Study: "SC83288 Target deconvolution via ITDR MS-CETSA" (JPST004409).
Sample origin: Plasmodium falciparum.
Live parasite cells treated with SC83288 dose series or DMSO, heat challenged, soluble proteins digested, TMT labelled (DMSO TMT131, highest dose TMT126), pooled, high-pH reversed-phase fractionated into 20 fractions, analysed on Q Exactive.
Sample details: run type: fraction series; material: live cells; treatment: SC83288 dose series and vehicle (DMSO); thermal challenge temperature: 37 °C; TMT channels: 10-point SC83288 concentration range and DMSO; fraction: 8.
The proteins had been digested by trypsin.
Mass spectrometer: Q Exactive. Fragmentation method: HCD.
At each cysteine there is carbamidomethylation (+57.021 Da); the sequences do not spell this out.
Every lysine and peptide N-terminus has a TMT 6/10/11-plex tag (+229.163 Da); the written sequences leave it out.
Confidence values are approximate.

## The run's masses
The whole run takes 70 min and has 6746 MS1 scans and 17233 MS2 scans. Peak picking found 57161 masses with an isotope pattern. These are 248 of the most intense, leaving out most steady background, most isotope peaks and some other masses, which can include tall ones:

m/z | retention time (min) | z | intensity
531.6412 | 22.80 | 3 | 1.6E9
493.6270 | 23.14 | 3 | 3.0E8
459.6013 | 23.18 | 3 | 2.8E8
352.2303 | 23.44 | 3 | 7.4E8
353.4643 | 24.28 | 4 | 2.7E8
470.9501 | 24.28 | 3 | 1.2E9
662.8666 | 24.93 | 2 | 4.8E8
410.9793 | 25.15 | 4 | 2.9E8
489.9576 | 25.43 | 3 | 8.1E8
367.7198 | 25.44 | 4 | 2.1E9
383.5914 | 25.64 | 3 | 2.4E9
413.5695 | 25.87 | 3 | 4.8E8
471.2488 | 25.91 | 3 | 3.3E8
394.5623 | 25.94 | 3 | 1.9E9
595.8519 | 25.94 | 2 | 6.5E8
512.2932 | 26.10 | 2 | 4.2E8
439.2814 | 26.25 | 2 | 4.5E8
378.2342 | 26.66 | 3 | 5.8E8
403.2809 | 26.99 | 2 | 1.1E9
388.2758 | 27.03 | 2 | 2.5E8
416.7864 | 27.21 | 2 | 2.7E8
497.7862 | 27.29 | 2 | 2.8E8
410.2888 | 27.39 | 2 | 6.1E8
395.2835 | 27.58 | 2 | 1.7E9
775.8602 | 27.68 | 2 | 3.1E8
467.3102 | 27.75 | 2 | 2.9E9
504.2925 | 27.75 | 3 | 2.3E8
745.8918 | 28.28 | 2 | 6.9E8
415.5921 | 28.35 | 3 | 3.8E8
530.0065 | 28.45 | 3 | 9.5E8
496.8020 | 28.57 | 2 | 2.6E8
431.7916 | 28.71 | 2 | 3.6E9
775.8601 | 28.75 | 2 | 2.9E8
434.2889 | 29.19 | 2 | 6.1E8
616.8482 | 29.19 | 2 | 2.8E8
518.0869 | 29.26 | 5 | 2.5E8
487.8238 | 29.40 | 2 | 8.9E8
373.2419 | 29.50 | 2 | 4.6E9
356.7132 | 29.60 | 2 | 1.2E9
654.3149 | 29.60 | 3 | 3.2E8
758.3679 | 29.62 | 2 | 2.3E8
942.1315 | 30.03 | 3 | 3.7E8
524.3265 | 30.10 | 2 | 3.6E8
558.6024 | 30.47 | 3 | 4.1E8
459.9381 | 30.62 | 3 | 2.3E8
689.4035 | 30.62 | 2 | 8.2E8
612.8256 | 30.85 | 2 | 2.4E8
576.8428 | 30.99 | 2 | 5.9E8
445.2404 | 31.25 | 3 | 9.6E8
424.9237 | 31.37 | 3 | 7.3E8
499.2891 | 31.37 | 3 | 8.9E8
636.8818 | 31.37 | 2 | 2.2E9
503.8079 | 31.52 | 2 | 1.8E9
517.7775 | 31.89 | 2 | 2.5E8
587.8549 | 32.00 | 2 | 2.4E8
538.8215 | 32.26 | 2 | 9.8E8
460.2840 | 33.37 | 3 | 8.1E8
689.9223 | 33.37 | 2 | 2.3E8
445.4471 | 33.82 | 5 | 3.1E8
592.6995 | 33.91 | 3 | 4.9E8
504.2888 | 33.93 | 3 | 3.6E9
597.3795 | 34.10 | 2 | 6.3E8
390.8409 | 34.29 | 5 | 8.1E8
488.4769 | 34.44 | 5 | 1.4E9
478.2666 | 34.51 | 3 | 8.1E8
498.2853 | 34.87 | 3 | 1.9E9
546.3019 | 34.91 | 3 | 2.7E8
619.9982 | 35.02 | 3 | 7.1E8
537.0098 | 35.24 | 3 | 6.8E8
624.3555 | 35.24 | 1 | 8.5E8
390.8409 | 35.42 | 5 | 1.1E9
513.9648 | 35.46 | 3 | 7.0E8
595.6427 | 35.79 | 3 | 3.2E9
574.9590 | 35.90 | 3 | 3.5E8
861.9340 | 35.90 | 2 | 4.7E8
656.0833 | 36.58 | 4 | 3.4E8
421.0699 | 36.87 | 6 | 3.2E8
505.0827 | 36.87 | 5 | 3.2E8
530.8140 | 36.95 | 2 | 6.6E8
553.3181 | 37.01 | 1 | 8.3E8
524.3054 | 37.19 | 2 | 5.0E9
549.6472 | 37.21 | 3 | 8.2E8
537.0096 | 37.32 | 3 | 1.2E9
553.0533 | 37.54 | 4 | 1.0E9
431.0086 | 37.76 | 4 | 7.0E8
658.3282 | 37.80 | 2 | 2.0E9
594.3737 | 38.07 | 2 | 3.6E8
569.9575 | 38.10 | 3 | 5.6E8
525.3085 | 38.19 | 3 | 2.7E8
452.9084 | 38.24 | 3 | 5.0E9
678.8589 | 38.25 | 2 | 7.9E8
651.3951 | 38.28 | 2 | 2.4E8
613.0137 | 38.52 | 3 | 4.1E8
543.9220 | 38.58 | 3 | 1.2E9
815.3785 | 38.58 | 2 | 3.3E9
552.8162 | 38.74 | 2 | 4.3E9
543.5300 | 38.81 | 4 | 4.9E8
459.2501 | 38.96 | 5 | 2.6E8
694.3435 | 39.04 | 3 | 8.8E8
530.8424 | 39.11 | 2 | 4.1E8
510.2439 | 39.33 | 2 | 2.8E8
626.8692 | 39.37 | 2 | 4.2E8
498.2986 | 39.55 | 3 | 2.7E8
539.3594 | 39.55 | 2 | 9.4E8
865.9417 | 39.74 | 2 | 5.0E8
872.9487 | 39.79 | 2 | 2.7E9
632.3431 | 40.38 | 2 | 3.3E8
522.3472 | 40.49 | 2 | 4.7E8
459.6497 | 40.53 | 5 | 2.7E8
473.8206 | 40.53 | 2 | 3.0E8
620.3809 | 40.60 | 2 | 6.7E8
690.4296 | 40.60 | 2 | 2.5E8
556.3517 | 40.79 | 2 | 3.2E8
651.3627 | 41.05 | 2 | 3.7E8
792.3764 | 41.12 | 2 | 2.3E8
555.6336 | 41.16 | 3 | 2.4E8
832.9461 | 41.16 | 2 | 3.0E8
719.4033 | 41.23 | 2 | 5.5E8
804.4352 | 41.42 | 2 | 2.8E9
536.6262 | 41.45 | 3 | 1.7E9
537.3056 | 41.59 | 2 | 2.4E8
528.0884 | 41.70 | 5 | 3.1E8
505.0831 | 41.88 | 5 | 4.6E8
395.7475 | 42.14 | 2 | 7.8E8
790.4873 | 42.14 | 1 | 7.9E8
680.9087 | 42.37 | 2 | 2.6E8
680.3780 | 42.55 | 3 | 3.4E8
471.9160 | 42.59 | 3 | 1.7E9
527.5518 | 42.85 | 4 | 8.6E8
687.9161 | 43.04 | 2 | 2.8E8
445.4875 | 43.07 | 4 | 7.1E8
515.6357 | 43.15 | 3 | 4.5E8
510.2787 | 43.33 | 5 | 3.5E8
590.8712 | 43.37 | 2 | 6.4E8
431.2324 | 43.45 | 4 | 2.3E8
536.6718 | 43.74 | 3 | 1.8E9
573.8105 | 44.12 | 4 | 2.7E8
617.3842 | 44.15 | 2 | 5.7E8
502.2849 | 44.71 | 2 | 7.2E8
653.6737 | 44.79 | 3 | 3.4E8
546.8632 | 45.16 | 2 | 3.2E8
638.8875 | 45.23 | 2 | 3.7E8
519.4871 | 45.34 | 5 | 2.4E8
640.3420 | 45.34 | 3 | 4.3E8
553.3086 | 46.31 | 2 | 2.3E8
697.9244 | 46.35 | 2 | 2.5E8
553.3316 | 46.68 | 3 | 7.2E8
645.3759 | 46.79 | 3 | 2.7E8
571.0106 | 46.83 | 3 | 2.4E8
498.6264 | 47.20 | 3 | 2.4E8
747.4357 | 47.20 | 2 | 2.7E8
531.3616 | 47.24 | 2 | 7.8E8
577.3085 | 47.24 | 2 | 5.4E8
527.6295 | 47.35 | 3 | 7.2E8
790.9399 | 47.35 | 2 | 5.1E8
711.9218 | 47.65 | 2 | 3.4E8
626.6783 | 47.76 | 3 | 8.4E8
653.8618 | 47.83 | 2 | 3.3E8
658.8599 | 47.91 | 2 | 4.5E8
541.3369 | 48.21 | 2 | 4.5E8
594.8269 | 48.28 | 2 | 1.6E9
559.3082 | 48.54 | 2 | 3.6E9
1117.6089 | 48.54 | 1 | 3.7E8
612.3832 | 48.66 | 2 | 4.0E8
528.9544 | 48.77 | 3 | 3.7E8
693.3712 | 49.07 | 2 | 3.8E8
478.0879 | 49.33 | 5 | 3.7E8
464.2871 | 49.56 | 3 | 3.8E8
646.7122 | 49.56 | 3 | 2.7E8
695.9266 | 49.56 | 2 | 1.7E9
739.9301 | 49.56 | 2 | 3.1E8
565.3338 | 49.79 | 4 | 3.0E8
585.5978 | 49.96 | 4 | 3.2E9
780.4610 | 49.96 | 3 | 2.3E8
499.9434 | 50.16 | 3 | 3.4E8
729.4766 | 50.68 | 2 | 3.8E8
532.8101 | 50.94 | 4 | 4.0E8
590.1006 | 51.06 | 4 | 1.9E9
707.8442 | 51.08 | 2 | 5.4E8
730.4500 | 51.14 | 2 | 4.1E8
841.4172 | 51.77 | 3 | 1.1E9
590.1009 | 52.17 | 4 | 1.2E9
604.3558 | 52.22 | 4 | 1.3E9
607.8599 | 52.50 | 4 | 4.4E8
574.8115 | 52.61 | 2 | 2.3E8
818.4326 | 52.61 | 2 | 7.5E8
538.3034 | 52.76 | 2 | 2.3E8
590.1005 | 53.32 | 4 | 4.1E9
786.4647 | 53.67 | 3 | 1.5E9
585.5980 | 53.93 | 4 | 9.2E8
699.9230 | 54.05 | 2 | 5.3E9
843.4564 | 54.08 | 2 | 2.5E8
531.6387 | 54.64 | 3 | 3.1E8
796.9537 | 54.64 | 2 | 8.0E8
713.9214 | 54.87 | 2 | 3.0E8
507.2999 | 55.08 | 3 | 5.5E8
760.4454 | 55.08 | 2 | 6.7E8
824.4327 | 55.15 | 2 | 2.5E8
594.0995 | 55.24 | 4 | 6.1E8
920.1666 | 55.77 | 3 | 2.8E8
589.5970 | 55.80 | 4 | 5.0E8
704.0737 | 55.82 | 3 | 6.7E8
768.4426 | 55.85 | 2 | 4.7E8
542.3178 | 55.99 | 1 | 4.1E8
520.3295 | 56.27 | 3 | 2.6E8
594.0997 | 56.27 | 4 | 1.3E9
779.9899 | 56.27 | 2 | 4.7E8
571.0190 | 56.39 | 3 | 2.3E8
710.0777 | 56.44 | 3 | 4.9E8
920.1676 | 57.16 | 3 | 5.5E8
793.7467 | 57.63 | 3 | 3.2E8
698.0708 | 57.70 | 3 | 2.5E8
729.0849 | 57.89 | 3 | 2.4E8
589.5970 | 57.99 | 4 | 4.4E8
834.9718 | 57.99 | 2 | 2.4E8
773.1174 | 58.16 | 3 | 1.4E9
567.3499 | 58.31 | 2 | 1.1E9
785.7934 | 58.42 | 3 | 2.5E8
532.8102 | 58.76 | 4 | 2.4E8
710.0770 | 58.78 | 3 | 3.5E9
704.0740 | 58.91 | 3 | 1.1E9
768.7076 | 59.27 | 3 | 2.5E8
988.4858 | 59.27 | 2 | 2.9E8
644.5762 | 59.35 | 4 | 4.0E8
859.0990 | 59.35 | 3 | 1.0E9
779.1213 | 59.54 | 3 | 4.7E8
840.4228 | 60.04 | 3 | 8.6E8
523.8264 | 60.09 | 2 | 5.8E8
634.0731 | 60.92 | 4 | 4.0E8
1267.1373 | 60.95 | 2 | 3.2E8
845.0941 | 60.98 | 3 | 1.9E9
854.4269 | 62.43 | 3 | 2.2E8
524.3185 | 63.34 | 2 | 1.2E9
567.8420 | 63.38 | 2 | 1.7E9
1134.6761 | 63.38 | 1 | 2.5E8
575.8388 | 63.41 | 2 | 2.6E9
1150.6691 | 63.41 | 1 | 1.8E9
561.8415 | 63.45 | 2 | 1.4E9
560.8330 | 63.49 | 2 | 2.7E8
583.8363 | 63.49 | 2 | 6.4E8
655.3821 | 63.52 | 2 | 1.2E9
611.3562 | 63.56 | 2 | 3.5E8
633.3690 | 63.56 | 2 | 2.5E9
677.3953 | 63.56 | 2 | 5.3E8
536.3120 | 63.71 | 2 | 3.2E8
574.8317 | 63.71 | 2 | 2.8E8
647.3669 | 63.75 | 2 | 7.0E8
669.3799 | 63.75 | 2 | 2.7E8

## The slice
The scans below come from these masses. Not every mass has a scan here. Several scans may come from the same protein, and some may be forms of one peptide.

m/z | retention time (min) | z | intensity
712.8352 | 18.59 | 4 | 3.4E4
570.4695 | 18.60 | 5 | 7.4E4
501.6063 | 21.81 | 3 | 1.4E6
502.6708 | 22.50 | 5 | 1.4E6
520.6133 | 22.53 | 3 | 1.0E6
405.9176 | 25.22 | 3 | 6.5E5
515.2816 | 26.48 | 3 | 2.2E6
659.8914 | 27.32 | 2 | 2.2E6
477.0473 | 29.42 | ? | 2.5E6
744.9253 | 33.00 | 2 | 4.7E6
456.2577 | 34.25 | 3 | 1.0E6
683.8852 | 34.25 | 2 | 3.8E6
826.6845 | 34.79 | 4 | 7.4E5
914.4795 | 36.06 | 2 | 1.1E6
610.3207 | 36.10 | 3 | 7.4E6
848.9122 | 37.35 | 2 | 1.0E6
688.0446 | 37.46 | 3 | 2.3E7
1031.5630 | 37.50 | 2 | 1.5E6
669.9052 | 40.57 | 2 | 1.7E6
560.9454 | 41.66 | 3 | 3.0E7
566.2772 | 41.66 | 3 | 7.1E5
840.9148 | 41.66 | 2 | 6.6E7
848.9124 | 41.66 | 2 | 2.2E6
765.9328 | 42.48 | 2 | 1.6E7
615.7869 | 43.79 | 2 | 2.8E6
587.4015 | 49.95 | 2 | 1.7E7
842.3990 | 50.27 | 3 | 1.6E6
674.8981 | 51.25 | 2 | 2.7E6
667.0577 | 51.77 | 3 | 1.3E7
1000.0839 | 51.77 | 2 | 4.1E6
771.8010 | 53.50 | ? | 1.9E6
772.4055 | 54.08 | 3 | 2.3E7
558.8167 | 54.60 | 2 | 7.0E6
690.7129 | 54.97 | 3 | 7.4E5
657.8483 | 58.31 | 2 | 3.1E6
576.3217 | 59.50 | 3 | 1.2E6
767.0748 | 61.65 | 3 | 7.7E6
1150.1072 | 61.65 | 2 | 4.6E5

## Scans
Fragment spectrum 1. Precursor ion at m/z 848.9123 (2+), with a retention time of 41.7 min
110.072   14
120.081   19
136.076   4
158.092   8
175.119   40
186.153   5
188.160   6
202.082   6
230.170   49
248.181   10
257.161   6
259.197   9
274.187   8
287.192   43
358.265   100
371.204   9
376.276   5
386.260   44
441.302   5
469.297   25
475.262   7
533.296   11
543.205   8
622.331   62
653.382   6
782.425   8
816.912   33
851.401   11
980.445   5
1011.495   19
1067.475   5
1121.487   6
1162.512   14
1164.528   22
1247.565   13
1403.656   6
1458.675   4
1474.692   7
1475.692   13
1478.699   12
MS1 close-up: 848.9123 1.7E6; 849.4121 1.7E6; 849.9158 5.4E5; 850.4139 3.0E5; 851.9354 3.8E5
What it could be:
1) GVM[Oxidation]PSENDFSNVR - 99%
Protein: Parasitophorous vacuolar protein 1 (PF3D7_1129100, Q8II72)
Identified fragments:
mz,ion
358.265,a2
622.331,y5
230.170,cleaved tag
386.260,b2
287.192,b1
175.119,y1
816.912,precursor-CH4SO++
469.297,b3-CH4SO
1164.528,y10
1011.495,b8-CH4SO
120.081,Imm-F
1247.565,y11-CH4SO
533.296,b3
851.401,y7
259.197,a1
371.204,y3-NH3
543.205,PSEND internal
274.187,y2
158.092,y1-NH3
782.425,b6-CH4SO
475.262,y4
653.382,b5-CH4SO
202.082,SN internal
257.161,y2-NH3
980.445,y8
1067.475,y9

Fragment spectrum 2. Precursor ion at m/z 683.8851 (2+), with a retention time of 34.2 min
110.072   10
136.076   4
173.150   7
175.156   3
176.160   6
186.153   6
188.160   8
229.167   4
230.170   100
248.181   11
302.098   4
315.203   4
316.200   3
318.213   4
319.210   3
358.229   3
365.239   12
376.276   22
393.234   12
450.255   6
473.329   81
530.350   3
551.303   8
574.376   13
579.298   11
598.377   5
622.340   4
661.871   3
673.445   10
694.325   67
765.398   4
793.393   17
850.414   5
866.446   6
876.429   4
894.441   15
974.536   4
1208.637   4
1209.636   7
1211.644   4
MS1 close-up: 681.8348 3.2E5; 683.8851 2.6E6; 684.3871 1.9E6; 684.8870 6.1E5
What it could be:
1) YGEDVTPK - 99%
Protein: Uncharacterized protein (PF3D7_0723300, Q8IBM0)
Identified fragments:
mz,ion
230.170,cleaved tag
473.329,y2
694.325,b4
376.276,y1
793.393,b5
894.441,b6
574.376,y3
393.234,b1
365.239,a1
579.298,b3
673.445,y4
551.303,a3
866.446,a6
450.255,b2
974.536,y7
765.398,a5
136.076,Imm-Y
876.429,b6-H2O
302.098,GED internal

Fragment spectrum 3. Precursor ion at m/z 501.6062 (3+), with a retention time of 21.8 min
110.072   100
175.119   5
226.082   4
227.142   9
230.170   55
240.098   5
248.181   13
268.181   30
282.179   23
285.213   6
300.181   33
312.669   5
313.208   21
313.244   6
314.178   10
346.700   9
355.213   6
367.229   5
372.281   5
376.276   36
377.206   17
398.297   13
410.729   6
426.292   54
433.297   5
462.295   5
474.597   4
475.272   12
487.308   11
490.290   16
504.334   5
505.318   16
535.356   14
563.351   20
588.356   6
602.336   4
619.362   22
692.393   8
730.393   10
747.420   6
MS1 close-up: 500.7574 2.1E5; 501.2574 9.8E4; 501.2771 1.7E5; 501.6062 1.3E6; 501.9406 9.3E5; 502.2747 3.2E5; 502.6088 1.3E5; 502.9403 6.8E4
What it could be:
1) M[Oxidation]LHEQNEK - 99%
Protein: Deoxyhypusine synthase (dhs, Q9GSW0)
Identified fragments:
mz,ion
110.072,Imm-H
230.170,cleaved tag
426.292,b2-CH4SO
376.276,y1
619.362,y3
563.351,b3-CH4SO
377.206,b1
505.318,y2
490.290,b2
487.308,y2-H2O
730.393,y4-NH3
314.178,b3++
692.393,b4-CH4SO
747.420,y4
462.295,a2
602.336,y3-NH3

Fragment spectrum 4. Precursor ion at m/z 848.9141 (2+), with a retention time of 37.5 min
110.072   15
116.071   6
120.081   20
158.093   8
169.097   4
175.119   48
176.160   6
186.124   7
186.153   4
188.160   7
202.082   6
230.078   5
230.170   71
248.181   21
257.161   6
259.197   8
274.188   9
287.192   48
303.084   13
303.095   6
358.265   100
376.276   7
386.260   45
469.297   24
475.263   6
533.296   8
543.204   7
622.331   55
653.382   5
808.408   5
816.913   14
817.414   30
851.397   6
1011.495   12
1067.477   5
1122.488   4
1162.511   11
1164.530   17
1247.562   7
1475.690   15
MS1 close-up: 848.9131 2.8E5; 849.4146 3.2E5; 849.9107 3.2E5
The same precursor as scan 1, but 4 min earlier. The peaks in common include scan 1's b3, y1, y2, y4, y5, y7, y9 and y10.
What it could be:
1) GVM[Oxidation]PSENDFSNVR - 99%
Protein: Parasitophorous vacuolar protein 1 (PF3D7_1129100, Q8II72)
Identified fragments:
mz,ion
358.265,a2
230.170,cleaved tag
622.331,y5
175.119,y1
287.192,b1
386.260,b2
469.297,b3-CH4SO
120.081,Imm-F
1164.530,y10
816.913,precursor-CH4SO++
1011.495,b8-CH4SO
274.188,y2
259.197,a1
533.296,b3
158.093,y1-NH3
1247.562,y11-CH4SO
543.204,PSEND internal
475.263,y4
851.397,y7
257.161,y2-NH3
202.082,SN internal
1067.477,y9
653.382,b5-CH4SO
230.078,ND internal

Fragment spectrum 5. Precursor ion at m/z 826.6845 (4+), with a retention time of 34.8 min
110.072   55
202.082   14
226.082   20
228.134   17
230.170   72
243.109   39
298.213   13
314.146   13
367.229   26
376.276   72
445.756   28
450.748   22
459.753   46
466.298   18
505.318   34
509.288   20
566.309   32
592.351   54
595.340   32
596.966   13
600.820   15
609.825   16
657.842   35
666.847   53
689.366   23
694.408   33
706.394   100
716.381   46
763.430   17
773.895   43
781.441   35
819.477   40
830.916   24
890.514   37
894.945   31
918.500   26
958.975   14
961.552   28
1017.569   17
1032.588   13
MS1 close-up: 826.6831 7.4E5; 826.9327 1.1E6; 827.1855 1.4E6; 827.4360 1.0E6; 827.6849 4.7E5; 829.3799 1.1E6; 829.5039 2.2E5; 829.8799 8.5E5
What it could be:
1) HVEVSHVNSNVDNQQLNQAAAINSEK - 99%
Protein: CHCH domain-containing protein (PF3D7_1234900, Q8I573)
Identified fragments:
mz,ion
706.394,y4
230.170,cleaved tag
376.276,y1
110.072,Imm-H
592.351,y3
666.847,b10++
459.753,b6++
716.381,b11++
773.895,b12++
819.477,y5
243.109,NQ internal
890.514,y6
781.441,b5
657.842,b10-H2O++
505.318,y2
694.408,b4
566.309,b8++
595.340,b3
894.945,b14++
961.552,y7
445.756,y6++
918.500,b6
367.229,b1
830.916,b13++
689.366,y4-NH3
450.748,b6-H2O++
509.288,b7++
466.298,b2
763.430,b5-H2O
1017.569,b7
228.134,LN internal
609.825,b9++
600.820,b9-H2O++
958.975,b15++
202.082,NS internal
314.146,NQA internal
596.966,b14+++
1032.588,y8

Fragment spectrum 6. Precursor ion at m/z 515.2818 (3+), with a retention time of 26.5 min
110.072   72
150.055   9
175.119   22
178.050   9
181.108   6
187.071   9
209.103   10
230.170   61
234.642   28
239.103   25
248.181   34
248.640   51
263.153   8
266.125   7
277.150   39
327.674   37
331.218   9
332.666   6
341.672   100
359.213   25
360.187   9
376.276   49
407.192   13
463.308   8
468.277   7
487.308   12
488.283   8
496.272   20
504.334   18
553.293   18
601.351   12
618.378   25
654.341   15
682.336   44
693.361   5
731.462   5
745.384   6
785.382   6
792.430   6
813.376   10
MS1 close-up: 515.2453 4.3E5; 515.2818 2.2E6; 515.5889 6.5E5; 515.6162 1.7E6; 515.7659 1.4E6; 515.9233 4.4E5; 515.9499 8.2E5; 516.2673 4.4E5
What it could be:
1) EHGEMLNQK - 99%
Protein: Plasmodium RESA N-terminal domain-containing protein (PF3D7_0936800, Q8I2F2)
Identified fragments:
mz,ion
341.672,b4++
110.072,Imm-H
230.170,cleaved tag
248.640,b2++
376.276,y1
682.336,b4
277.150,b3++
359.213,b1
618.378,y3
496.272,b2
553.293,b3
504.334,y2
654.341,a4
407.192,b5++
601.351,y3-NH3
487.308,y2-NH3
813.376,b5
331.218,a1
187.071,GE internal
468.277,a2
785.382,a5
332.666,b4-H2O++
731.462,y4

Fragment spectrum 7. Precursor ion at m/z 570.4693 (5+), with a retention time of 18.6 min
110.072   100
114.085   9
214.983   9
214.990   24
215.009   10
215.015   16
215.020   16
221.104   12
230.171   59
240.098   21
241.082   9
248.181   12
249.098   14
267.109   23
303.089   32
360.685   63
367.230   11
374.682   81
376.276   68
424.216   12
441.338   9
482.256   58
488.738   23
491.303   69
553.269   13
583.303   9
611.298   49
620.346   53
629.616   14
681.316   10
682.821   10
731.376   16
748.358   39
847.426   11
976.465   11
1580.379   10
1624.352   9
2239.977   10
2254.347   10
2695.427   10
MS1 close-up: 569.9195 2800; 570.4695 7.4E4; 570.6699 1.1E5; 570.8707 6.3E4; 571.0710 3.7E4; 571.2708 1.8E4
What it could be:
1) HDEHVEQQEQHSGDNTQEDK - 99%
Protein: Parasitophorous vacuolar protein 1 (PF3D7_1129100, Q8II72)
Identified fragments:
mz,ion
110.072,Imm-H
374.682,b4++
491.303,y2
376.276,y1
230.171,cleaved tag
482.256,b2
620.346,y3
611.298,b3
748.358,b4
488.738,b6++
267.109,EH internal
731.376,y4-NH3
249.098,EH-H2O internal
424.216,b5++
976.465,b6
847.426,b5
367.230,b1
681.316,b9++
583.303,a3

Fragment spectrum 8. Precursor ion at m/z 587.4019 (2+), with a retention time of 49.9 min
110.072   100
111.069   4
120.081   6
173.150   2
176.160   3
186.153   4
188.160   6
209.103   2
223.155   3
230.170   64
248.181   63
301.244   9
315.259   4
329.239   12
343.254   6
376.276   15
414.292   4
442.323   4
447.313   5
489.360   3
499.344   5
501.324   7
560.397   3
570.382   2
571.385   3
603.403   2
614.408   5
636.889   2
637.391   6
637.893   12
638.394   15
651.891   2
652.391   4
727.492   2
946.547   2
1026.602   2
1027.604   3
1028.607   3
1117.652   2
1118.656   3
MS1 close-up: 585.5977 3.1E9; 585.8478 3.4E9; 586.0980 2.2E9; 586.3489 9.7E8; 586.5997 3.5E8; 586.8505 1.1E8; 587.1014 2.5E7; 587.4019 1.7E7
What it could be:
1) LASLIAK - 90%
Protein: 60S ribosomal protein L13, putative (PF3D7_1004000, Q8IJZ7)
Identified fragments:
mz,ion
230.170,cleaved tag
376.276,y1
501.324,b3
343.254,b1
447.313,y2
614.408,b4
414.292,b2
315.259,a1
560.397,y3
727.492,b5

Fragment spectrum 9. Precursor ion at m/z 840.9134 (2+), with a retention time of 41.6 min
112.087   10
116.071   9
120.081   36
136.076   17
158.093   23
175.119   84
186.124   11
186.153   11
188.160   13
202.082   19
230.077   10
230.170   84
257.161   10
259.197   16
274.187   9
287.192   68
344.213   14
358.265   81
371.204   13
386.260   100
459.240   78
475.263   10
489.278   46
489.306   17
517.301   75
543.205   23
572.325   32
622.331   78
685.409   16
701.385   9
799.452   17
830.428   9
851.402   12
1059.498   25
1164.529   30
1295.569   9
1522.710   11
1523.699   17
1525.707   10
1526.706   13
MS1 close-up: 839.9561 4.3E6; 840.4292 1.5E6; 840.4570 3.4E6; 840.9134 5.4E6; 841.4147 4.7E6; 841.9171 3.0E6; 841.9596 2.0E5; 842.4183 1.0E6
Compared with scan 1, this peptide measures about 16.00 Da lighter. Shared peaks include scan 1's b1, b2, y1, y2, y4, y5, y7 and y10. Moved by the same mass: scan 1's b3 to 517.301.
What it could be:
1) GVMPSENDFSNVR - 99%
Protein: Parasitophorous vacuolar protein 1 (PF3D7_1129100, Q8II72)
Identified fragments:
mz,ion
386.260,b2
230.170,cleaved tag
175.119,y1
358.265,a2
622.331,y5
517.301,b3
287.192,b1
120.081,Imm-F
1164.529,y10
1059.498,b8
543.205,PSEND internal
158.093,y1-NH3
202.082,SN internal
489.306,a3
259.197,a1
371.204,y3-NH3
851.402,y7
257.161,y2-NH3
230.077,ND internal
112.087,Imm-R-NH3
475.263,y4
274.187,y2
830.428,b6
701.385,b5
1295.569,y11

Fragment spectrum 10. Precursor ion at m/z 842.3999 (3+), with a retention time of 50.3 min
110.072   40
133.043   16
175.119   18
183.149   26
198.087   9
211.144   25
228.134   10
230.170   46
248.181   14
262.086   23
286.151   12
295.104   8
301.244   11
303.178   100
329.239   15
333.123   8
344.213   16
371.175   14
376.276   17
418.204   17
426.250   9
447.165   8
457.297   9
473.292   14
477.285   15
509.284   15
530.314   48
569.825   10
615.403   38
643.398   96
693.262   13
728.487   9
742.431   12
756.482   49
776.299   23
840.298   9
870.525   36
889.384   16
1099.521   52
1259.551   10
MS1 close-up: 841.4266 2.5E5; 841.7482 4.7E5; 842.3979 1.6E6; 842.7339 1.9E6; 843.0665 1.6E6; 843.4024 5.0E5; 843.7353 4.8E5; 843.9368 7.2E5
What it could be:
1) VGSGLLNM[Oxidation]NACPLIM[Oxidation]CDDQR - 99%
Protein: Long-chain-fatty-acid--CoA ligase (PF3D7_0525100, Q8I3L4)
Identified fragments:
mz,ion
303.178,y2
643.398,b5
1099.521,y9-CH4SO
756.482,b6
530.314,b4
230.170,cleaved tag
615.403,a5
870.525,b7
183.149,PL-CO internal
211.144,PL internal
262.086,NM[Oxidation] internal
776.299,y6-CH4SO
175.119,y1
418.204,y3
133.043,Imm-C(cam)
889.384,y7-CH4SO
329.239,b1
371.175,CPL internal
473.292,b3
693.262,y5
286.151,y2-NH3
301.244,a1
1259.551,y10-CH4SO
228.134,LN internal
840.298,y6
728.487,a6
333.123,M[Oxidation]NA internal
447.165,NM[Oxidation]NA internal

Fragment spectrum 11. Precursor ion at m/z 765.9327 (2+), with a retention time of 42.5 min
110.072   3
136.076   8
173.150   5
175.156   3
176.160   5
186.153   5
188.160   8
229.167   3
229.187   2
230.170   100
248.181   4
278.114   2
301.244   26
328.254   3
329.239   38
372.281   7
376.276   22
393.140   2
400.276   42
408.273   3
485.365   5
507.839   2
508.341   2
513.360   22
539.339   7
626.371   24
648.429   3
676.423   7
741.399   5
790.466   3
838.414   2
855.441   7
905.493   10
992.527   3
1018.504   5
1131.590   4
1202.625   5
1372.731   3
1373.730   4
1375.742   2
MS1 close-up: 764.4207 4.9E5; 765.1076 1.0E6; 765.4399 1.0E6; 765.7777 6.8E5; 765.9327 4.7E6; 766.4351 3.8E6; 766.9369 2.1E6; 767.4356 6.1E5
What it could be:
1) VALYNDSYK - 99%
Protein: 26S protease regulatory subunit 8, putative (PF3D7_1248900, Q8I4U5)
Identified fragments:
mz,ion
230.170,cleaved tag
400.276,b2
329.239,b1
301.244,a1
626.371,y3
376.276,y1
513.360,b3
905.493,b6
136.076,Imm-Y
855.441,y5
676.423,b4
372.281,a2
539.339,y2
485.365,a3
1018.504,y6
741.399,y4
1202.625,y8
1131.590,y7
992.527,b7
790.466,b5
648.429,a4
393.140,YND internal
278.114,YN internal
838.414,y5-NH3

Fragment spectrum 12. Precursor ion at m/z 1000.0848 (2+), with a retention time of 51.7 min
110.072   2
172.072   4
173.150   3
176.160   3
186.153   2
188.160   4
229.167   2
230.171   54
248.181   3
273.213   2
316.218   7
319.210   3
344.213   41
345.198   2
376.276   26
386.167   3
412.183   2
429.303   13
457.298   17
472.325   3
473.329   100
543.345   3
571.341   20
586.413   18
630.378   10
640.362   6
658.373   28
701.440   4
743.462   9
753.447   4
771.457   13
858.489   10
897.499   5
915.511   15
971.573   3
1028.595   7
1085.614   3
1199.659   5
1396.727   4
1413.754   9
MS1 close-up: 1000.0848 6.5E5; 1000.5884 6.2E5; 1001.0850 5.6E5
What it could be:
1) NINSISGIGNVDIPK - 99%
Protein: Parasitophorous vacuolar protein 1 (PF3D7_1129100, Q8II72)
Identified fragments:
mz,ion
473.329,y2
230.171,cleaved tag
344.213,b1
658.373,b4
376.276,y1
571.341,b3
586.413,y3
457.298,b2
915.511,b7
771.457,b5
429.303,a2
630.378,a4
858.489,b6
1413.754,b12
743.462,a5
316.218,a1
1028.595,b8
640.362,b4-H2O
1199.659,b10
897.499,b7-H2O
701.440,y4
753.447,b5-H2O
172.072,GN internal
1396.727,b12-NH3
386.167,GNVD internal
971.573,y7
1085.614,b9
543.345,a3

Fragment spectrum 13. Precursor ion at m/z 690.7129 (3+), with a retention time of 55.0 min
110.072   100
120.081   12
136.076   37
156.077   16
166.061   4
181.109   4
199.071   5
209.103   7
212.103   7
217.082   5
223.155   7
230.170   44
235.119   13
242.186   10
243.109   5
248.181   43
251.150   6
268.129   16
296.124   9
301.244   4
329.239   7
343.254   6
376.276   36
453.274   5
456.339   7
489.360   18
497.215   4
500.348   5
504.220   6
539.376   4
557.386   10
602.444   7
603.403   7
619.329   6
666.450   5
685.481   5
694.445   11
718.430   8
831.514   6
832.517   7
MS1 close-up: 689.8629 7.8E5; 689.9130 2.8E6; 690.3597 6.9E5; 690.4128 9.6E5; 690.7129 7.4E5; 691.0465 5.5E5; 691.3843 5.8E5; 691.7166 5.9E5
What it could be: none found

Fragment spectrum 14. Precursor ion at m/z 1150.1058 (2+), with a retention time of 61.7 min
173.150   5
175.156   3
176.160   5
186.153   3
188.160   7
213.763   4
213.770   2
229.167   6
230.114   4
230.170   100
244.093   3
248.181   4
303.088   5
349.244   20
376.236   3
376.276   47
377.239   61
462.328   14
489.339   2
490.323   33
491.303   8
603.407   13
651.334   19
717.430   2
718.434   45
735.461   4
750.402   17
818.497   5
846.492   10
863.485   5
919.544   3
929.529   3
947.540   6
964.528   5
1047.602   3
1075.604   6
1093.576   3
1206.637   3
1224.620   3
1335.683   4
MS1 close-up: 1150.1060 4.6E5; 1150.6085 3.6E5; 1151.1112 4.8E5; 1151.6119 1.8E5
What it could be:
1) FILDQTQMETIVCDK - 99%
Protein: Long-chain-fatty-acid--CoA ligase (PF3D7_0525100, Q8I3L4)
Identified fragments:
mz,ion
230.170,cleaved tag
377.239,b1
376.276,y1
718.434,b4
490.323,b2
349.244,a1
651.334,y3
750.402,y4
462.328,a2
603.407,b3
846.492,b5
491.303,y2
1075.604,b7
947.540,b6
964.528,y6
818.497,a5
863.485,y5
230.114,QT internal
1335.683,b9
1224.620,y8
1047.602,a7
929.529,b6-H2O
919.544,a6
1093.576,y7
1206.637,b8
244.093,DQ internal

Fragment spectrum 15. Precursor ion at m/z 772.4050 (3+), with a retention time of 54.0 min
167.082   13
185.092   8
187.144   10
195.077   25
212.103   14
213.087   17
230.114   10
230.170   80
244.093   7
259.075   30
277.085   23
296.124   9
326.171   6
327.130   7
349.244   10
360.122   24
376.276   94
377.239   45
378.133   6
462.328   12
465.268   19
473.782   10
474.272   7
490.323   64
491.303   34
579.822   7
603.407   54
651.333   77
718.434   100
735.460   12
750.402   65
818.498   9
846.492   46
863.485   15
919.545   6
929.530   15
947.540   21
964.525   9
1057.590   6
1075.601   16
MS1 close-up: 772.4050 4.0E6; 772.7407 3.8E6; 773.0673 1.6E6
Compared with scan 14, the neutral mass is about 16.00 Da heavier. Shared peaks include that scan's b6, b7, y1, y2, y3, y4, y5 and y6.
What it could be:
1) FILDQTQM[Oxidation]ETIVCDK - 99%
Protein: Long-chain-fatty-acid--CoA ligase (PF3D7_0525100, Q8I3L4)
Identified fragments:
mz,ion
718.434,b4
376.276,y1
230.170,cleaved tag
651.333,y3
750.402,y4
490.323,b2
603.407,b3
846.492,b5
377.239,b1
491.303,y2
259.075,M[Oxidation]E-H2O internal
360.122,M[Oxidation]ET-H2O internal
277.085,M[Oxidation]E internal
947.540,b6
1075.601,b7
863.485,y5
929.530,b6-H2O
212.103,QT-H2O internal
462.328,a2
349.244,a1
230.114,QT internal
818.498,a5
964.525,y6
474.272,y2-NH3
244.093,DQ internal
326.171,y3++
378.133,M[Oxidation]ET internal
1057.590,b7-H2O
919.545,a6

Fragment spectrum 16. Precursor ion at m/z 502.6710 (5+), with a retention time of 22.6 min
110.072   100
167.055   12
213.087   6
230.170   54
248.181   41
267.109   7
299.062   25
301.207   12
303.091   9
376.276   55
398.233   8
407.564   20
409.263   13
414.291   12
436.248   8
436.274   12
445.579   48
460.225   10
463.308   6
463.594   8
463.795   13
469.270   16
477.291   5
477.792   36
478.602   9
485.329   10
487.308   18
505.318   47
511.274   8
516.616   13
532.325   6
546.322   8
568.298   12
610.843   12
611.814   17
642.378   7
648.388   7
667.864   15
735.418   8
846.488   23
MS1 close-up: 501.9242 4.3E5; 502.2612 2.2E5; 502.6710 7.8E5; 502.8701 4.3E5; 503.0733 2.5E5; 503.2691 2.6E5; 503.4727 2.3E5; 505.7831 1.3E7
What it could be:
1) KTEHHENVNEDNVEK - 99%
Protein: Plasmodium RESA N-terminal domain-containing protein (PF3D7_0936800, Q8I2F2)
Identified fragments:
mz,ion
110.072,Imm-H
376.276,y1
230.170,cleaved tag
445.579,b7+++
505.318,y2
477.792,b4++
407.564,b6+++
487.308,y2-H2O
667.864,b7++
409.263,b3++
516.616,b9+++
610.843,b6++
478.602,b8+++
546.322,b5++
267.109,EH internal

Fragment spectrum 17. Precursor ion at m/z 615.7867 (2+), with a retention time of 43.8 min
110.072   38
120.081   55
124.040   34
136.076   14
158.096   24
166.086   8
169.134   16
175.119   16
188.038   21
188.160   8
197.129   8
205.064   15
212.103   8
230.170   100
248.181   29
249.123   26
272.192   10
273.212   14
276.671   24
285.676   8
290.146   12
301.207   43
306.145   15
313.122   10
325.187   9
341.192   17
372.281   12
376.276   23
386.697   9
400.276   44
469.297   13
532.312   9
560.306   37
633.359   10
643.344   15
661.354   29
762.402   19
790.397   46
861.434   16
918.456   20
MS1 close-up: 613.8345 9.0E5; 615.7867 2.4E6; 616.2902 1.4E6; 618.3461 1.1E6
What it could be:
1) AVCTEAGM[Oxidation]F - 99%
Protein: 26S protease regulatory subunit 8, putative (PF3D7_1248900, Q8I4U5)
Identified fragments:
mz,ion
230.170,cleaved tag
120.081,Imm-F
790.397,b5
400.276,b2
301.207,b1
560.306,b3
661.354,b4
249.123,y2-CH4SO
918.456,b7
762.402,a5
861.434,b6
306.145,y3-CH4SO
643.344,b4-H2O
205.064,GM[Oxidation] internal
273.212,a1
372.281,a2
633.359,a4
313.122,y2
532.312,a3
166.086,y1

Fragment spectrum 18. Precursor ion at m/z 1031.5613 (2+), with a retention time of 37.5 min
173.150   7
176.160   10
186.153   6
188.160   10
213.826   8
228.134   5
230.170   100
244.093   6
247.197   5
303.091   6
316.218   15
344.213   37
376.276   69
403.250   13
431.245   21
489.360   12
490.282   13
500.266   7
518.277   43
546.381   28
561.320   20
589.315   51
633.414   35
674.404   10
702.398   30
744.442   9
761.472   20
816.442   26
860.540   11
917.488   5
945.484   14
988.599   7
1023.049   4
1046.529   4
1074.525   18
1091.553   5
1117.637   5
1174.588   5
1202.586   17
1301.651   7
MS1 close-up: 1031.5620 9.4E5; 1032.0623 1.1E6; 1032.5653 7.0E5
What it could be:
1) NSSALNEEQVQSGIK - 99%
Protein: 26S protease regulatory subunit 8, putative (PF3D7_1248900, Q8I4U5)
Identified fragments:
mz,ion
230.170,cleaved tag
376.276,y1
589.315,b4
518.277,b3
344.213,b1
633.414,y4
702.398,b5
546.381,y3
816.442,b6
431.245,b2
561.320,a4
761.472,y5
1074.525,b8
1202.586,b9
316.218,a1
945.484,b7
403.250,a2
490.282,a3
489.360,y2
860.540,y6
674.404,a5
744.442,y5-NH3
1301.651,b10
988.599,y7
500.266,b3-H2O
244.093,NE internal
917.488,a7
1174.588,a9
1117.637,y8
228.134,LN internal
1046.529,a8
1023.049,precursor-NH3++

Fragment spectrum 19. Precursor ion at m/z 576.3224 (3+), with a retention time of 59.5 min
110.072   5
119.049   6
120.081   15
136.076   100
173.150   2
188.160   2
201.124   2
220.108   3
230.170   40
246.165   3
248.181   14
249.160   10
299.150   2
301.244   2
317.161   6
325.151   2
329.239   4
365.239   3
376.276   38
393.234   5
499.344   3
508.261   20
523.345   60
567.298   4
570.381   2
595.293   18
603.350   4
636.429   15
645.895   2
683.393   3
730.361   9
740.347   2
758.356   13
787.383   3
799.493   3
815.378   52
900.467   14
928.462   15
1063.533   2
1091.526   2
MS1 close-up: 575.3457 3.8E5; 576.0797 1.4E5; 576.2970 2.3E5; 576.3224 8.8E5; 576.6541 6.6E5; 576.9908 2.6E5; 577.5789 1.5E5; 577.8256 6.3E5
What it could be:
1) YDSYGLYIFK - 99%
Protein: Histone H2B (Q27717)
Identified fragments:
mz,ion
136.076,Imm-Y
523.345,y2
815.378,b5
230.170,cleaved tag
376.276,y1
508.261,b2
595.293,b3
928.462,b6
120.081,Imm-F
636.429,y3
900.467,a6
758.356,b4
730.361,a4
393.234,b1
567.298,a3
787.383,a5
799.493,y4
365.239,a1
1091.526,b7
740.347,b4-H2O
1063.533,a7

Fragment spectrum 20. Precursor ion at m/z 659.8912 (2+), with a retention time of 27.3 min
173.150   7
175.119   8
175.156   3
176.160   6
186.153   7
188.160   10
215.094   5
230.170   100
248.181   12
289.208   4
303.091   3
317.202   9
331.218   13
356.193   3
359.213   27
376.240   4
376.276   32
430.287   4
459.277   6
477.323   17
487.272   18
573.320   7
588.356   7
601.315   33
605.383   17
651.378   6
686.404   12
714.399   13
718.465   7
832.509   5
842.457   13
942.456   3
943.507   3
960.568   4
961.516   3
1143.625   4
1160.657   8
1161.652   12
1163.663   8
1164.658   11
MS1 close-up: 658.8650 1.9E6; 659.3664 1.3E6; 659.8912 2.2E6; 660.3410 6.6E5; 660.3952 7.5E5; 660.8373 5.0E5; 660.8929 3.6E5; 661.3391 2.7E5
What it could be:
1) EQNIQTK - 99%
Protein: Uncharacterized protein (PF3D7_0619300, C6KT33)
Identified fragments:
mz,ion
230.170,cleaved tag
601.315,b3
376.276,y1
359.213,b1
487.272,b2
477.323,y2
605.383,y3
331.218,a1
714.399,b4
842.457,b5
686.404,a4
573.320,a3
588.356,y3-NH3
718.465,y4
459.277,a2
651.378,precursor-NH3++
832.509,y5
960.568,y6
356.193,QNI internal
943.507,b6

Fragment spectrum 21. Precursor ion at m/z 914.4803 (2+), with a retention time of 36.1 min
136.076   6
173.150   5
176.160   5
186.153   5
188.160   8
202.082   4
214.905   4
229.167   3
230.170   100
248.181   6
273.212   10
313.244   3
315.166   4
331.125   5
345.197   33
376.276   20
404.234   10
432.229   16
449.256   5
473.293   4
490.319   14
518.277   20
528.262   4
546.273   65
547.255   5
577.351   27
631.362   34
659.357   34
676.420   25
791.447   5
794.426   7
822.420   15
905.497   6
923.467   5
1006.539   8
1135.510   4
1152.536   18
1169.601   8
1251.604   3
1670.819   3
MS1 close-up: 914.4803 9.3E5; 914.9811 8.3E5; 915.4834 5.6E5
What it could be:
1) DSNIYTNDVSNK - 99%
Protein: Deoxyhypusine synthase (dhs, Q9GSW0)
Identified fragments:
mz,ion
230.170,cleaved tag
546.273,b3
631.362,a4
659.357,b4
345.197,b1
577.351,y3
676.420,y4
376.276,y1
518.277,a3
1152.536,b8
432.229,b2
822.420,b5
490.319,y2
404.234,a2
1169.601,y8
1006.539,y7
794.426,a5
905.497,y6
136.076,Imm-Y
923.467,b6
791.447,y5
331.125,TND internal
202.082,SN internal
528.262,b3-H2O
473.293,y2-NH3
315.166,SNI internal
1135.510,b8-NH3
1251.604,b9

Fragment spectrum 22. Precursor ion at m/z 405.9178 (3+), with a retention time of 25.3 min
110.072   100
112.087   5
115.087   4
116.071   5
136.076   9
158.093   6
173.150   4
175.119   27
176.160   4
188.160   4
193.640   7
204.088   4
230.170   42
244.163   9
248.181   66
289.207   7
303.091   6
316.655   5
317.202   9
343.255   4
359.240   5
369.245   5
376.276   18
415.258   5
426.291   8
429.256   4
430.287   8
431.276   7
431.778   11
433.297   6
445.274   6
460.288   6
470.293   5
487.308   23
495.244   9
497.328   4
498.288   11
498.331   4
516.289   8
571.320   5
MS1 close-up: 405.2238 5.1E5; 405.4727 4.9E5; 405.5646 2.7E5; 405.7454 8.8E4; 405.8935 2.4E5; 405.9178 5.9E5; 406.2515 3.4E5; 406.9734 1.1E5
What it could be:
1) REIQTAIR - 80%
Protein: Histone H2B (Q27717), if the peptide is right
Identified fragments:
mz,ion
230.170,cleaved tag
175.119,y1
498.288,b2-NH3
193.640,b1++
158.093,y1-NH3
460.288,y4
359.240,y3
112.087,Imm-R-NH3
571.320,y5-NH3
429.256,b5++

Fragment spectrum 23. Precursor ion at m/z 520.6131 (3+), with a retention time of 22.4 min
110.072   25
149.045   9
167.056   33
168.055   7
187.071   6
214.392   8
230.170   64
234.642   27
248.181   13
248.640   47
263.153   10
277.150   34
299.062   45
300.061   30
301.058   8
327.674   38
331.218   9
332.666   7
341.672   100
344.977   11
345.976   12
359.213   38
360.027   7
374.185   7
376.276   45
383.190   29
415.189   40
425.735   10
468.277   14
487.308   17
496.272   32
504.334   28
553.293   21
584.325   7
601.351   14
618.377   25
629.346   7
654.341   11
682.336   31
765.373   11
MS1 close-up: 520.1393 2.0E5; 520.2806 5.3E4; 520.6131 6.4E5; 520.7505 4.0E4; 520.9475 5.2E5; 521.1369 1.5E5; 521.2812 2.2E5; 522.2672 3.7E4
Relative to scan 6, this peptide measures about 15.99 Da heavier. Recurring here: that scan's b2++, b3, b3++, b4, b4++, y1, y2 and y3. Moved by the same mass, divided by the ion's charge: that scan's b5++ to 415.189.
What it could be:
1) EHGEM[Oxidation]LNQK - 99%
Protein: Plasmodium RESA N-terminal domain-containing protein (PF3D7_0936800, Q8I2F2)
Identified fragments:
mz,ion
341.672,b4++
230.170,cleaved tag
248.640,b2++
376.276,y1
415.189,b5++
359.213,b1
277.150,b3++
496.272,b2
682.336,b4
504.334,y2
110.072,Imm-H
618.377,y3
553.293,b3
487.308,y2-NH3
601.351,y3-NH3
468.277,a2
765.373,b5-CH4SO
654.341,a4
331.218,a1
332.666,b4-H2O++
187.071,GE internal

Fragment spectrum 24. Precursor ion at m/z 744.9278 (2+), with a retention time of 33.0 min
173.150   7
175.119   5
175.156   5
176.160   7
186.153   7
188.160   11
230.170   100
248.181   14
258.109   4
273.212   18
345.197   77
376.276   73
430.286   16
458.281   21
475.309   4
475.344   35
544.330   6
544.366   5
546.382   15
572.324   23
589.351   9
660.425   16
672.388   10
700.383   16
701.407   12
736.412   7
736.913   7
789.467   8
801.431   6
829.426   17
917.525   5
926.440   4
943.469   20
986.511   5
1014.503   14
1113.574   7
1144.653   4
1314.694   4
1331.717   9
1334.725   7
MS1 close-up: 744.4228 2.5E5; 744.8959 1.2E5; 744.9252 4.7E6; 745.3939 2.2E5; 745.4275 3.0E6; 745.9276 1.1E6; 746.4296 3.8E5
What it could be:
1) DLNQENAVK - 99%
Protein: Fumarate hydratase (PF3D7_0927300, Q8I2N6)
Identified fragments:
mz,ion
230.170,cleaved tag
345.197,b1
376.276,y1
475.344,y2
572.324,b3
458.281,b2
943.469,b6
829.426,b5
660.425,y4
700.383,b4
430.286,a2
546.382,y3
1014.503,b7
672.388,a4
789.467,y5
736.913,precursor-NH3++ 13C
1113.574,b8
736.412,precursor-NH3++
544.330,a3
801.431,a5
986.511,a7
917.525,y6
258.109,QE internal
1144.653,y8
926.440,b6-NH3

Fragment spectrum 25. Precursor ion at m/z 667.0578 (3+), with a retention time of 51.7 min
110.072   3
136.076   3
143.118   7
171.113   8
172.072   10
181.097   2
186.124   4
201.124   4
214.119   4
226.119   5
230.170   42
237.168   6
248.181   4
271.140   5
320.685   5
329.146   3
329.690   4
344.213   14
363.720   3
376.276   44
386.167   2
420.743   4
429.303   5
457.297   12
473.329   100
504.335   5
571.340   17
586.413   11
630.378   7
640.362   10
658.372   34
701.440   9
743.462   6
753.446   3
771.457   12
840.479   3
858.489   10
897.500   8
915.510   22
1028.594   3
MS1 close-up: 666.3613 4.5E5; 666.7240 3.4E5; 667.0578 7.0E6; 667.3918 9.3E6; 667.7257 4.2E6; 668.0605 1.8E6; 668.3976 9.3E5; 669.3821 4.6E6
The same neutral mass as scan 12, in a different charge state and at about the same time. The peaks in common include scan 12's b5, b6, b7, b8, y1, y2, y3 and y4.
What it could be:
1) NINSISGIGNVDIPK - 99%
Protein: Parasitophorous vacuolar protein 1 (PF3D7_1129100, Q8II72)
Identified fragments:
mz,ion
473.329,y2
376.276,y1
230.170,cleaved tag
658.372,b4
915.510,b7
571.340,b3
344.213,b1
771.457,b5
457.297,b2
586.413,y3
640.362,b4-H2O
172.072,GN internal
858.489,b6
701.440,y4
171.113,GI internal
897.500,b7-H2O
143.118,GI-CO internal
630.378,a4
237.168,y2++
743.462,a5
429.303,a2
271.140,GNV internal
214.119,NV internal
186.124,NV-CO internal
201.124,SI internal
753.446,b5-H2O
1028.594,b8
329.146,NVD internal
840.479,b6-H2O
386.167,GNVD internal

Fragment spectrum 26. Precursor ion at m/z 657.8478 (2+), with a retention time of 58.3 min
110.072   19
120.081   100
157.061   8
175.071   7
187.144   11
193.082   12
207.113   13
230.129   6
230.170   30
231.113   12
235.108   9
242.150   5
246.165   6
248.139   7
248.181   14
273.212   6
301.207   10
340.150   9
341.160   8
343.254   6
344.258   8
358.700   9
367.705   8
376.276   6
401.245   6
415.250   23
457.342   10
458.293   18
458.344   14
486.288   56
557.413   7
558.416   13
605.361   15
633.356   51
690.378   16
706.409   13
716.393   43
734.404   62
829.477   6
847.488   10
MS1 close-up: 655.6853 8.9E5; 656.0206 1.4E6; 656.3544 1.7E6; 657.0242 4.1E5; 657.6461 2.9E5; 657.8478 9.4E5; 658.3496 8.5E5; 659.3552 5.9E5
What it could be:
1) ANAFTIQFSS - 99%
Protein: Parasitophorous vacuolar protein 1 (PF3D7_1129100, Q8II72)
Identified fragments:
mz,ion
120.081,Imm-F
734.404,b5
486.288,b3
633.356,b4
716.393,b5-H2O
230.170,cleaved tag
415.250,b2
458.293,a3
605.361,a4
207.113,FS-CO internal
706.409,a5
193.082,y2
301.207,b1
847.488,b6
235.108,FS internal
340.150,y3
175.071,y2-H2O
273.212,a1
829.477,b6-H2O
242.150,IQ internal

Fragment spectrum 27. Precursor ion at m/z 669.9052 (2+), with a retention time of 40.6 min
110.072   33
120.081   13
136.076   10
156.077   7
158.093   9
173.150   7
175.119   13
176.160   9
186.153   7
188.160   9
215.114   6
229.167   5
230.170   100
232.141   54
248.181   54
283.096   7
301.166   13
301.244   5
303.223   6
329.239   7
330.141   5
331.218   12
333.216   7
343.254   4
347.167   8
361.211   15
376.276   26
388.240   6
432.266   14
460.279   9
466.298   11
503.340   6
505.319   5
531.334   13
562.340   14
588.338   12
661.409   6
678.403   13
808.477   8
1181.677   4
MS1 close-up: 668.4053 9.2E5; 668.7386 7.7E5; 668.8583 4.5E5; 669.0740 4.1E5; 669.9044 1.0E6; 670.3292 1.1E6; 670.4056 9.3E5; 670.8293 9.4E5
What it could be:
1) TTVFVGEK - 99%
Protein: Uncharacterized protein (PF3D7_0723300, Q8IBM0)
Identified fragments:
mz,ion
230.170,cleaved tag
376.276,y1
562.340,y3
432.266,b2
678.403,b4
120.081,Imm-F
531.334,b3
331.218,b1
808.477,y5
661.409,y4
303.223,a1
503.340,a3
505.319,y2

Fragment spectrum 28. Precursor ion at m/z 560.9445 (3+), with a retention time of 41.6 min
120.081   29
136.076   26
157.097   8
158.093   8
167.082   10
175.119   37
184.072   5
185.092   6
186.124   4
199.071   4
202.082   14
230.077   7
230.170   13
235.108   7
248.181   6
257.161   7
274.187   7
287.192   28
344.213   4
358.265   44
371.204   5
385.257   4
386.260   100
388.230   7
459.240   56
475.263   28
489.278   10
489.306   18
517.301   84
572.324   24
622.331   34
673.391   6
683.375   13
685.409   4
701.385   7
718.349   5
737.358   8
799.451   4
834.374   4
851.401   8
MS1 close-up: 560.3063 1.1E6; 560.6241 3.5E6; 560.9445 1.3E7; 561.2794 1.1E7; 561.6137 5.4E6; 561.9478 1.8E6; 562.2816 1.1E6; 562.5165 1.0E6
The same neutral mass as scan 9, at another charge and at about the same time. The peaks in common include that scan's b2, b3, b5, y1, y2, y4, y5 and y7.
What it could be:
1) GVMPSENDFSNVR - 99%
Protein: Parasitophorous vacuolar protein 1 (PF3D7_1129100, Q8II72)
Identified fragments:
mz,ion
386.260,b2
517.301,b3
358.265,a2
175.119,y1
622.331,y5
120.081,Imm-F
287.192,b1
475.263,y4
489.306,a3
202.082,SN internal
230.170,cleaved tag
683.375,b5-H2O
167.082,PS-H2O internal
158.093,y1-NH3
737.358,y6
157.097,PS-CO internal
851.401,y7
274.187,y2
230.077,ND internal
701.385,b5
388.230,y3
257.161,y2-NH3
235.108,FS internal
185.092,PS internal
673.391,a5
371.204,y3-NH3
184.072,SN-H2O internal
834.374,y7-NH3

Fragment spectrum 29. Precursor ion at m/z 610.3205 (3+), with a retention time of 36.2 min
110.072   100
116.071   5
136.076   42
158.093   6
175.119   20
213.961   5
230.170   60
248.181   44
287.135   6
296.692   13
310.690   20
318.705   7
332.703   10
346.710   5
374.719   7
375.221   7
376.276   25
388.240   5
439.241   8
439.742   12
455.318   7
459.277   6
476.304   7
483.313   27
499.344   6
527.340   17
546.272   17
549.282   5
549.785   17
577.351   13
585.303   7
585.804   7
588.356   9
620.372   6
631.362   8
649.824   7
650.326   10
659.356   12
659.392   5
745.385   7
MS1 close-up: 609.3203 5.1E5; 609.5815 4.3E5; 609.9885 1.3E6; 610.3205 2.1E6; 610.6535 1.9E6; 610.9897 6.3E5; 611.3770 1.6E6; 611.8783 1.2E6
What it could be:
1) DSNIYTNDVSNK isolated at M+1 - 40%
Protein: Deoxyhypusine synthase (dhs, Q9GSW0), if the peptide is right
Identified fragments:
mz,ion
230.170,cleaved tag
136.076,Imm-Y
376.276,y1
546.272,b3
577.351,y3
659.356,b4
631.362,a4
585.804,y8++ 13C
585.303,y8++
659.392,y4-NH3

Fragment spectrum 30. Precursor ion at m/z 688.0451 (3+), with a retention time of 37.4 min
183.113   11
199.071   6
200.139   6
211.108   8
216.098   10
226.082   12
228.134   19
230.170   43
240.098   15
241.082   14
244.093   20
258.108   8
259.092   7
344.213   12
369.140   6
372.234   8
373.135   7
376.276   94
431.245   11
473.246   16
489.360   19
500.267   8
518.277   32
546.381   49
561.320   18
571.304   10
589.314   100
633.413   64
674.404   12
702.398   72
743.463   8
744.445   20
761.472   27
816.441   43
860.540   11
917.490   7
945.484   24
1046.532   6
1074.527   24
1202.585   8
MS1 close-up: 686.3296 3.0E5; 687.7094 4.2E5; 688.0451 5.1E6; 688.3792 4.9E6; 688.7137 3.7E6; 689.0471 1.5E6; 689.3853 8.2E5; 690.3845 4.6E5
Same neutral mass as scan 18, in a different charge state and at about the same time. Recurring here: scan 18's b8, b9, y1, y2, y3, y4, y5 and y6.
What it could be:
1) NSSALNEEQVQSGIK - 99%
Protein: 26S protease regulatory subunit 8, putative (PF3D7_1248900, Q8I4U5)
Identified fragments:
mz,ion
589.314,b4
376.276,y1
702.398,b5
633.413,y4
546.381,y3
816.441,b6
230.170,cleaved tag
518.277,b3
761.472,y5
945.484,b7
1074.527,b8
744.445,y5-NH3
244.093,NE internal
489.360,y2
228.134,LN internal
561.320,a4
240.098,EQ-H2O internal
241.082,EE-H2O internal
226.082,NE-H2O internal
674.404,a5
344.213,b1
860.540,y6
431.245,b2
571.304,b4-H2O
216.098,QS internal
1202.585,b9
500.267,b3-H2O
372.234,y5-H2O++
258.108,EQ internal
743.463,y5-H2O
917.490,a7
259.092,EE internal
373.135,NEE internal
200.139,LN-CO internal
1046.532,a8

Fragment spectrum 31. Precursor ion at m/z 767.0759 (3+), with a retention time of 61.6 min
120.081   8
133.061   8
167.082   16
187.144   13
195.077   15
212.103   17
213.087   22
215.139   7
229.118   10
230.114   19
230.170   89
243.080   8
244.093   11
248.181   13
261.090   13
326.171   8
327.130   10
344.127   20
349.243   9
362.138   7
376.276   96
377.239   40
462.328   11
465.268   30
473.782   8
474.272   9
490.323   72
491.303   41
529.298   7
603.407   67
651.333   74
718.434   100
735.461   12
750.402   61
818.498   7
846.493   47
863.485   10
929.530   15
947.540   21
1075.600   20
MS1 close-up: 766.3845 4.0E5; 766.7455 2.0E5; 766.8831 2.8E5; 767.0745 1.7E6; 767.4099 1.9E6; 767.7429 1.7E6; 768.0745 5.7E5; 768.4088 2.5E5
The same neutral mass as scan 14, in a different charge state and at about the same time. The peaks in common include that scan's b5, b6, b7, y1, y2, y3, y4 and y5.
What it could be:
1) FILDQTQMETIVCDK - 99%
Protein: Long-chain-fatty-acid--CoA ligase (PF3D7_0525100, Q8I3L4)
Identified fragments:
mz,ion
718.434,b4
376.276,y1
230.170,cleaved tag
651.333,y3
490.323,b2
603.407,b3
750.402,y4
846.493,b5
491.303,y2
377.239,b1
947.540,b6
1075.600,b7
344.127,MET-H2O internal
230.114,QT internal
212.103,QT-H2O internal
929.530,b6-H2O
187.144,TI-CO internal
261.090,ME internal
244.093,DQ internal
462.328,a2
863.485,y5
229.118,LD internal
474.272,y2-NH3
349.243,a1
120.081,Imm-F
326.171,y3++
243.080,ME-H2O internal
818.498,a5
362.138,MET internal
215.139,TI internal

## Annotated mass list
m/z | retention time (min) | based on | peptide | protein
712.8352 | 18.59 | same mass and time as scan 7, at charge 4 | HDEHVEQQEQHSGDNTQEDK | Parasitophorous vacuolar protein 1 (Q8II72)
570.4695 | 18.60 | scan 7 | HDEHVEQQEQHSGDNTQEDK | Parasitophorous vacuolar protein 1 (Q8II72)
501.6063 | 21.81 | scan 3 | M[Oxidation]LHEQNEK | dhs
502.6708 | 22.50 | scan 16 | KTEHHENVNEDNVEK | Plasmodium RESA N-terminal domain-containing protein (Q8I2F2)
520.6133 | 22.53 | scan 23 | EHGEM[Oxidation]LNQK | Plasmodium RESA N-terminal domain-containing protein (Q8I2F2)
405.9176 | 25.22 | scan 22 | REIQTAIR (uncertain) | Histone H2B (Q27717), if the peptide is right
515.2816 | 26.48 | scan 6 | EHGEMLNQK | Plasmodium RESA N-terminal domain-containing protein (Q8I2F2)
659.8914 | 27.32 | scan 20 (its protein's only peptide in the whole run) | EQNIQTK | Uncharacterized protein (C6KT33) (rests on one peptide)
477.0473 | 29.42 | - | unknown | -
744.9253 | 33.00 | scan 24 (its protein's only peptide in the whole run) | DLNQENAVK | Fumarate hydratase (Q8I2N6) (rests on one peptide)
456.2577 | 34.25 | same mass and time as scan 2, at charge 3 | YGEDVTPK | Uncharacterized protein (Q8IBM0)
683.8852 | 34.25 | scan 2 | YGEDVTPK | Uncharacterized protein (Q8IBM0)
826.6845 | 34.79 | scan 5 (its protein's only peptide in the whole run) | HVEVSHVNSNVDNQQLNQAAAINSEK | CHCH domain-containing protein (Q8I573) (rests on one peptide)
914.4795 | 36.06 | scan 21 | DSNIYTNDVSNK | dhs
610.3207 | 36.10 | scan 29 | DSNIYTNDVSNK isolated at M+1 (only a guess) | dhs, if the peptide is right
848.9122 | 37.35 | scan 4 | GVM[Oxidation]PSENDFSNVR | Parasitophorous vacuolar protein 1 (Q8II72)
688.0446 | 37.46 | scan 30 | NSSALNEEQVQSGIK | 26S protease regulatory subunit 8, putative (Q8I4U5)
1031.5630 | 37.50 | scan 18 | NSSALNEEQVQSGIK | 26S protease regulatory subunit 8, putative (Q8I4U5)
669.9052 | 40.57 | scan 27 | TTVFVGEK | Uncharacterized protein (Q8IBM0)
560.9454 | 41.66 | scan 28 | GVMPSENDFSNVR | Parasitophorous vacuolar protein 1 (Q8II72)
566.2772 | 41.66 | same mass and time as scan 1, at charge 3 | GVM[Oxidation]PSENDFSNVR | Parasitophorous vacuolar protein 1 (Q8II72)
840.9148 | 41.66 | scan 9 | GVMPSENDFSNVR | Parasitophorous vacuolar protein 1 (Q8II72)
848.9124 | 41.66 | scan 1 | GVM[Oxidation]PSENDFSNVR | Parasitophorous vacuolar protein 1 (Q8II72)
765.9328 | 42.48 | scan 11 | VALYNDSYK | 26S protease regulatory subunit 8, putative (Q8I4U5)
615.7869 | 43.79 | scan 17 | AVCTEAGM[Oxidation]F | 26S protease regulatory subunit 8, putative (Q8I4U5)
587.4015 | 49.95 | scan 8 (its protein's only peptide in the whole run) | LASLIAK | 60S ribosomal protein L13, putative (Q8IJZ7) (rests on one peptide)
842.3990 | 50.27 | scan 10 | VGSGLLNM[Oxidation]NACPLIM[Oxidation]CDDQR | Long-chain-fatty-acid--CoA ligase (Q8I3L4)
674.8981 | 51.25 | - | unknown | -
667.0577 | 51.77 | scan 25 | NINSISGIGNVDIPK | Parasitophorous vacuolar protein 1 (Q8II72)
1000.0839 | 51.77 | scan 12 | NINSISGIGNVDIPK | Parasitophorous vacuolar protein 1 (Q8II72)
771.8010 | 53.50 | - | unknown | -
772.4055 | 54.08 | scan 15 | FILDQTQM[Oxidation]ETIVCDK | Long-chain-fatty-acid--CoA ligase (Q8I3L4)
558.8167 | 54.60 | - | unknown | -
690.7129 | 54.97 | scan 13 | unknown | -
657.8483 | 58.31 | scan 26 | ANAFTIQFSS | Parasitophorous vacuolar protein 1 (Q8II72)
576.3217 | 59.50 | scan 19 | YDSYGLYIFK | Histone H2B (Q27717)
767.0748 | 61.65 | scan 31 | FILDQTQMETIVCDK | Long-chain-fatty-acid--CoA ligase (Q8I3L4)
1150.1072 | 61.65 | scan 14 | FILDQTQMETIVCDK | Long-chain-fatty-acid--CoA ligase (Q8I3L4)

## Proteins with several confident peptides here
- Scans 1, 4, 7, 9, 12, 25, 26 and 28: 4 peptides of Parasitophorous vacuolar protein 1 (PF3D7_1129100, Q8II72). These scans cover residues 121-133, 250-269, 348-357 and 419-433 of its 452 residues.
- Scans 2 and 27: 2 peptides of Uncharacterized protein (PF3D7_0723300, Q8IBM0). These scans cover residues 313-320 and 330-337 of its 880 residues.
- Scans 3 and 21: 2 peptides of Deoxyhypusine synthase (dhs, Q9GSW0). These scans cover residues 229-236 and 291-302 of its 496 residues. Scan 29 may belong here too.
- Scans 6, 16 and 23: 2 peptides of Plasmodium RESA N-terminal domain-containing protein (PF3D7_0936800, Q8I2F2). These scans cover residues 231-239 and 281-295 of its 383 residues.
- Scans 10, 14, 15 and 31: 2 peptides of Long-chain-fatty-acid--CoA ligase (PF3D7_0525100, Q8I3L4). These scans cover residues 93-112 and 157-171 of its 673 residues.
- Scans 11, 17, 18 and 30: 3 peptides of 26S protease regulatory subunit 8, putative (PF3D7_1248900, Q8I4U5). These scans cover residues 37-51, 144-152 and 390-398 of its 435 residues.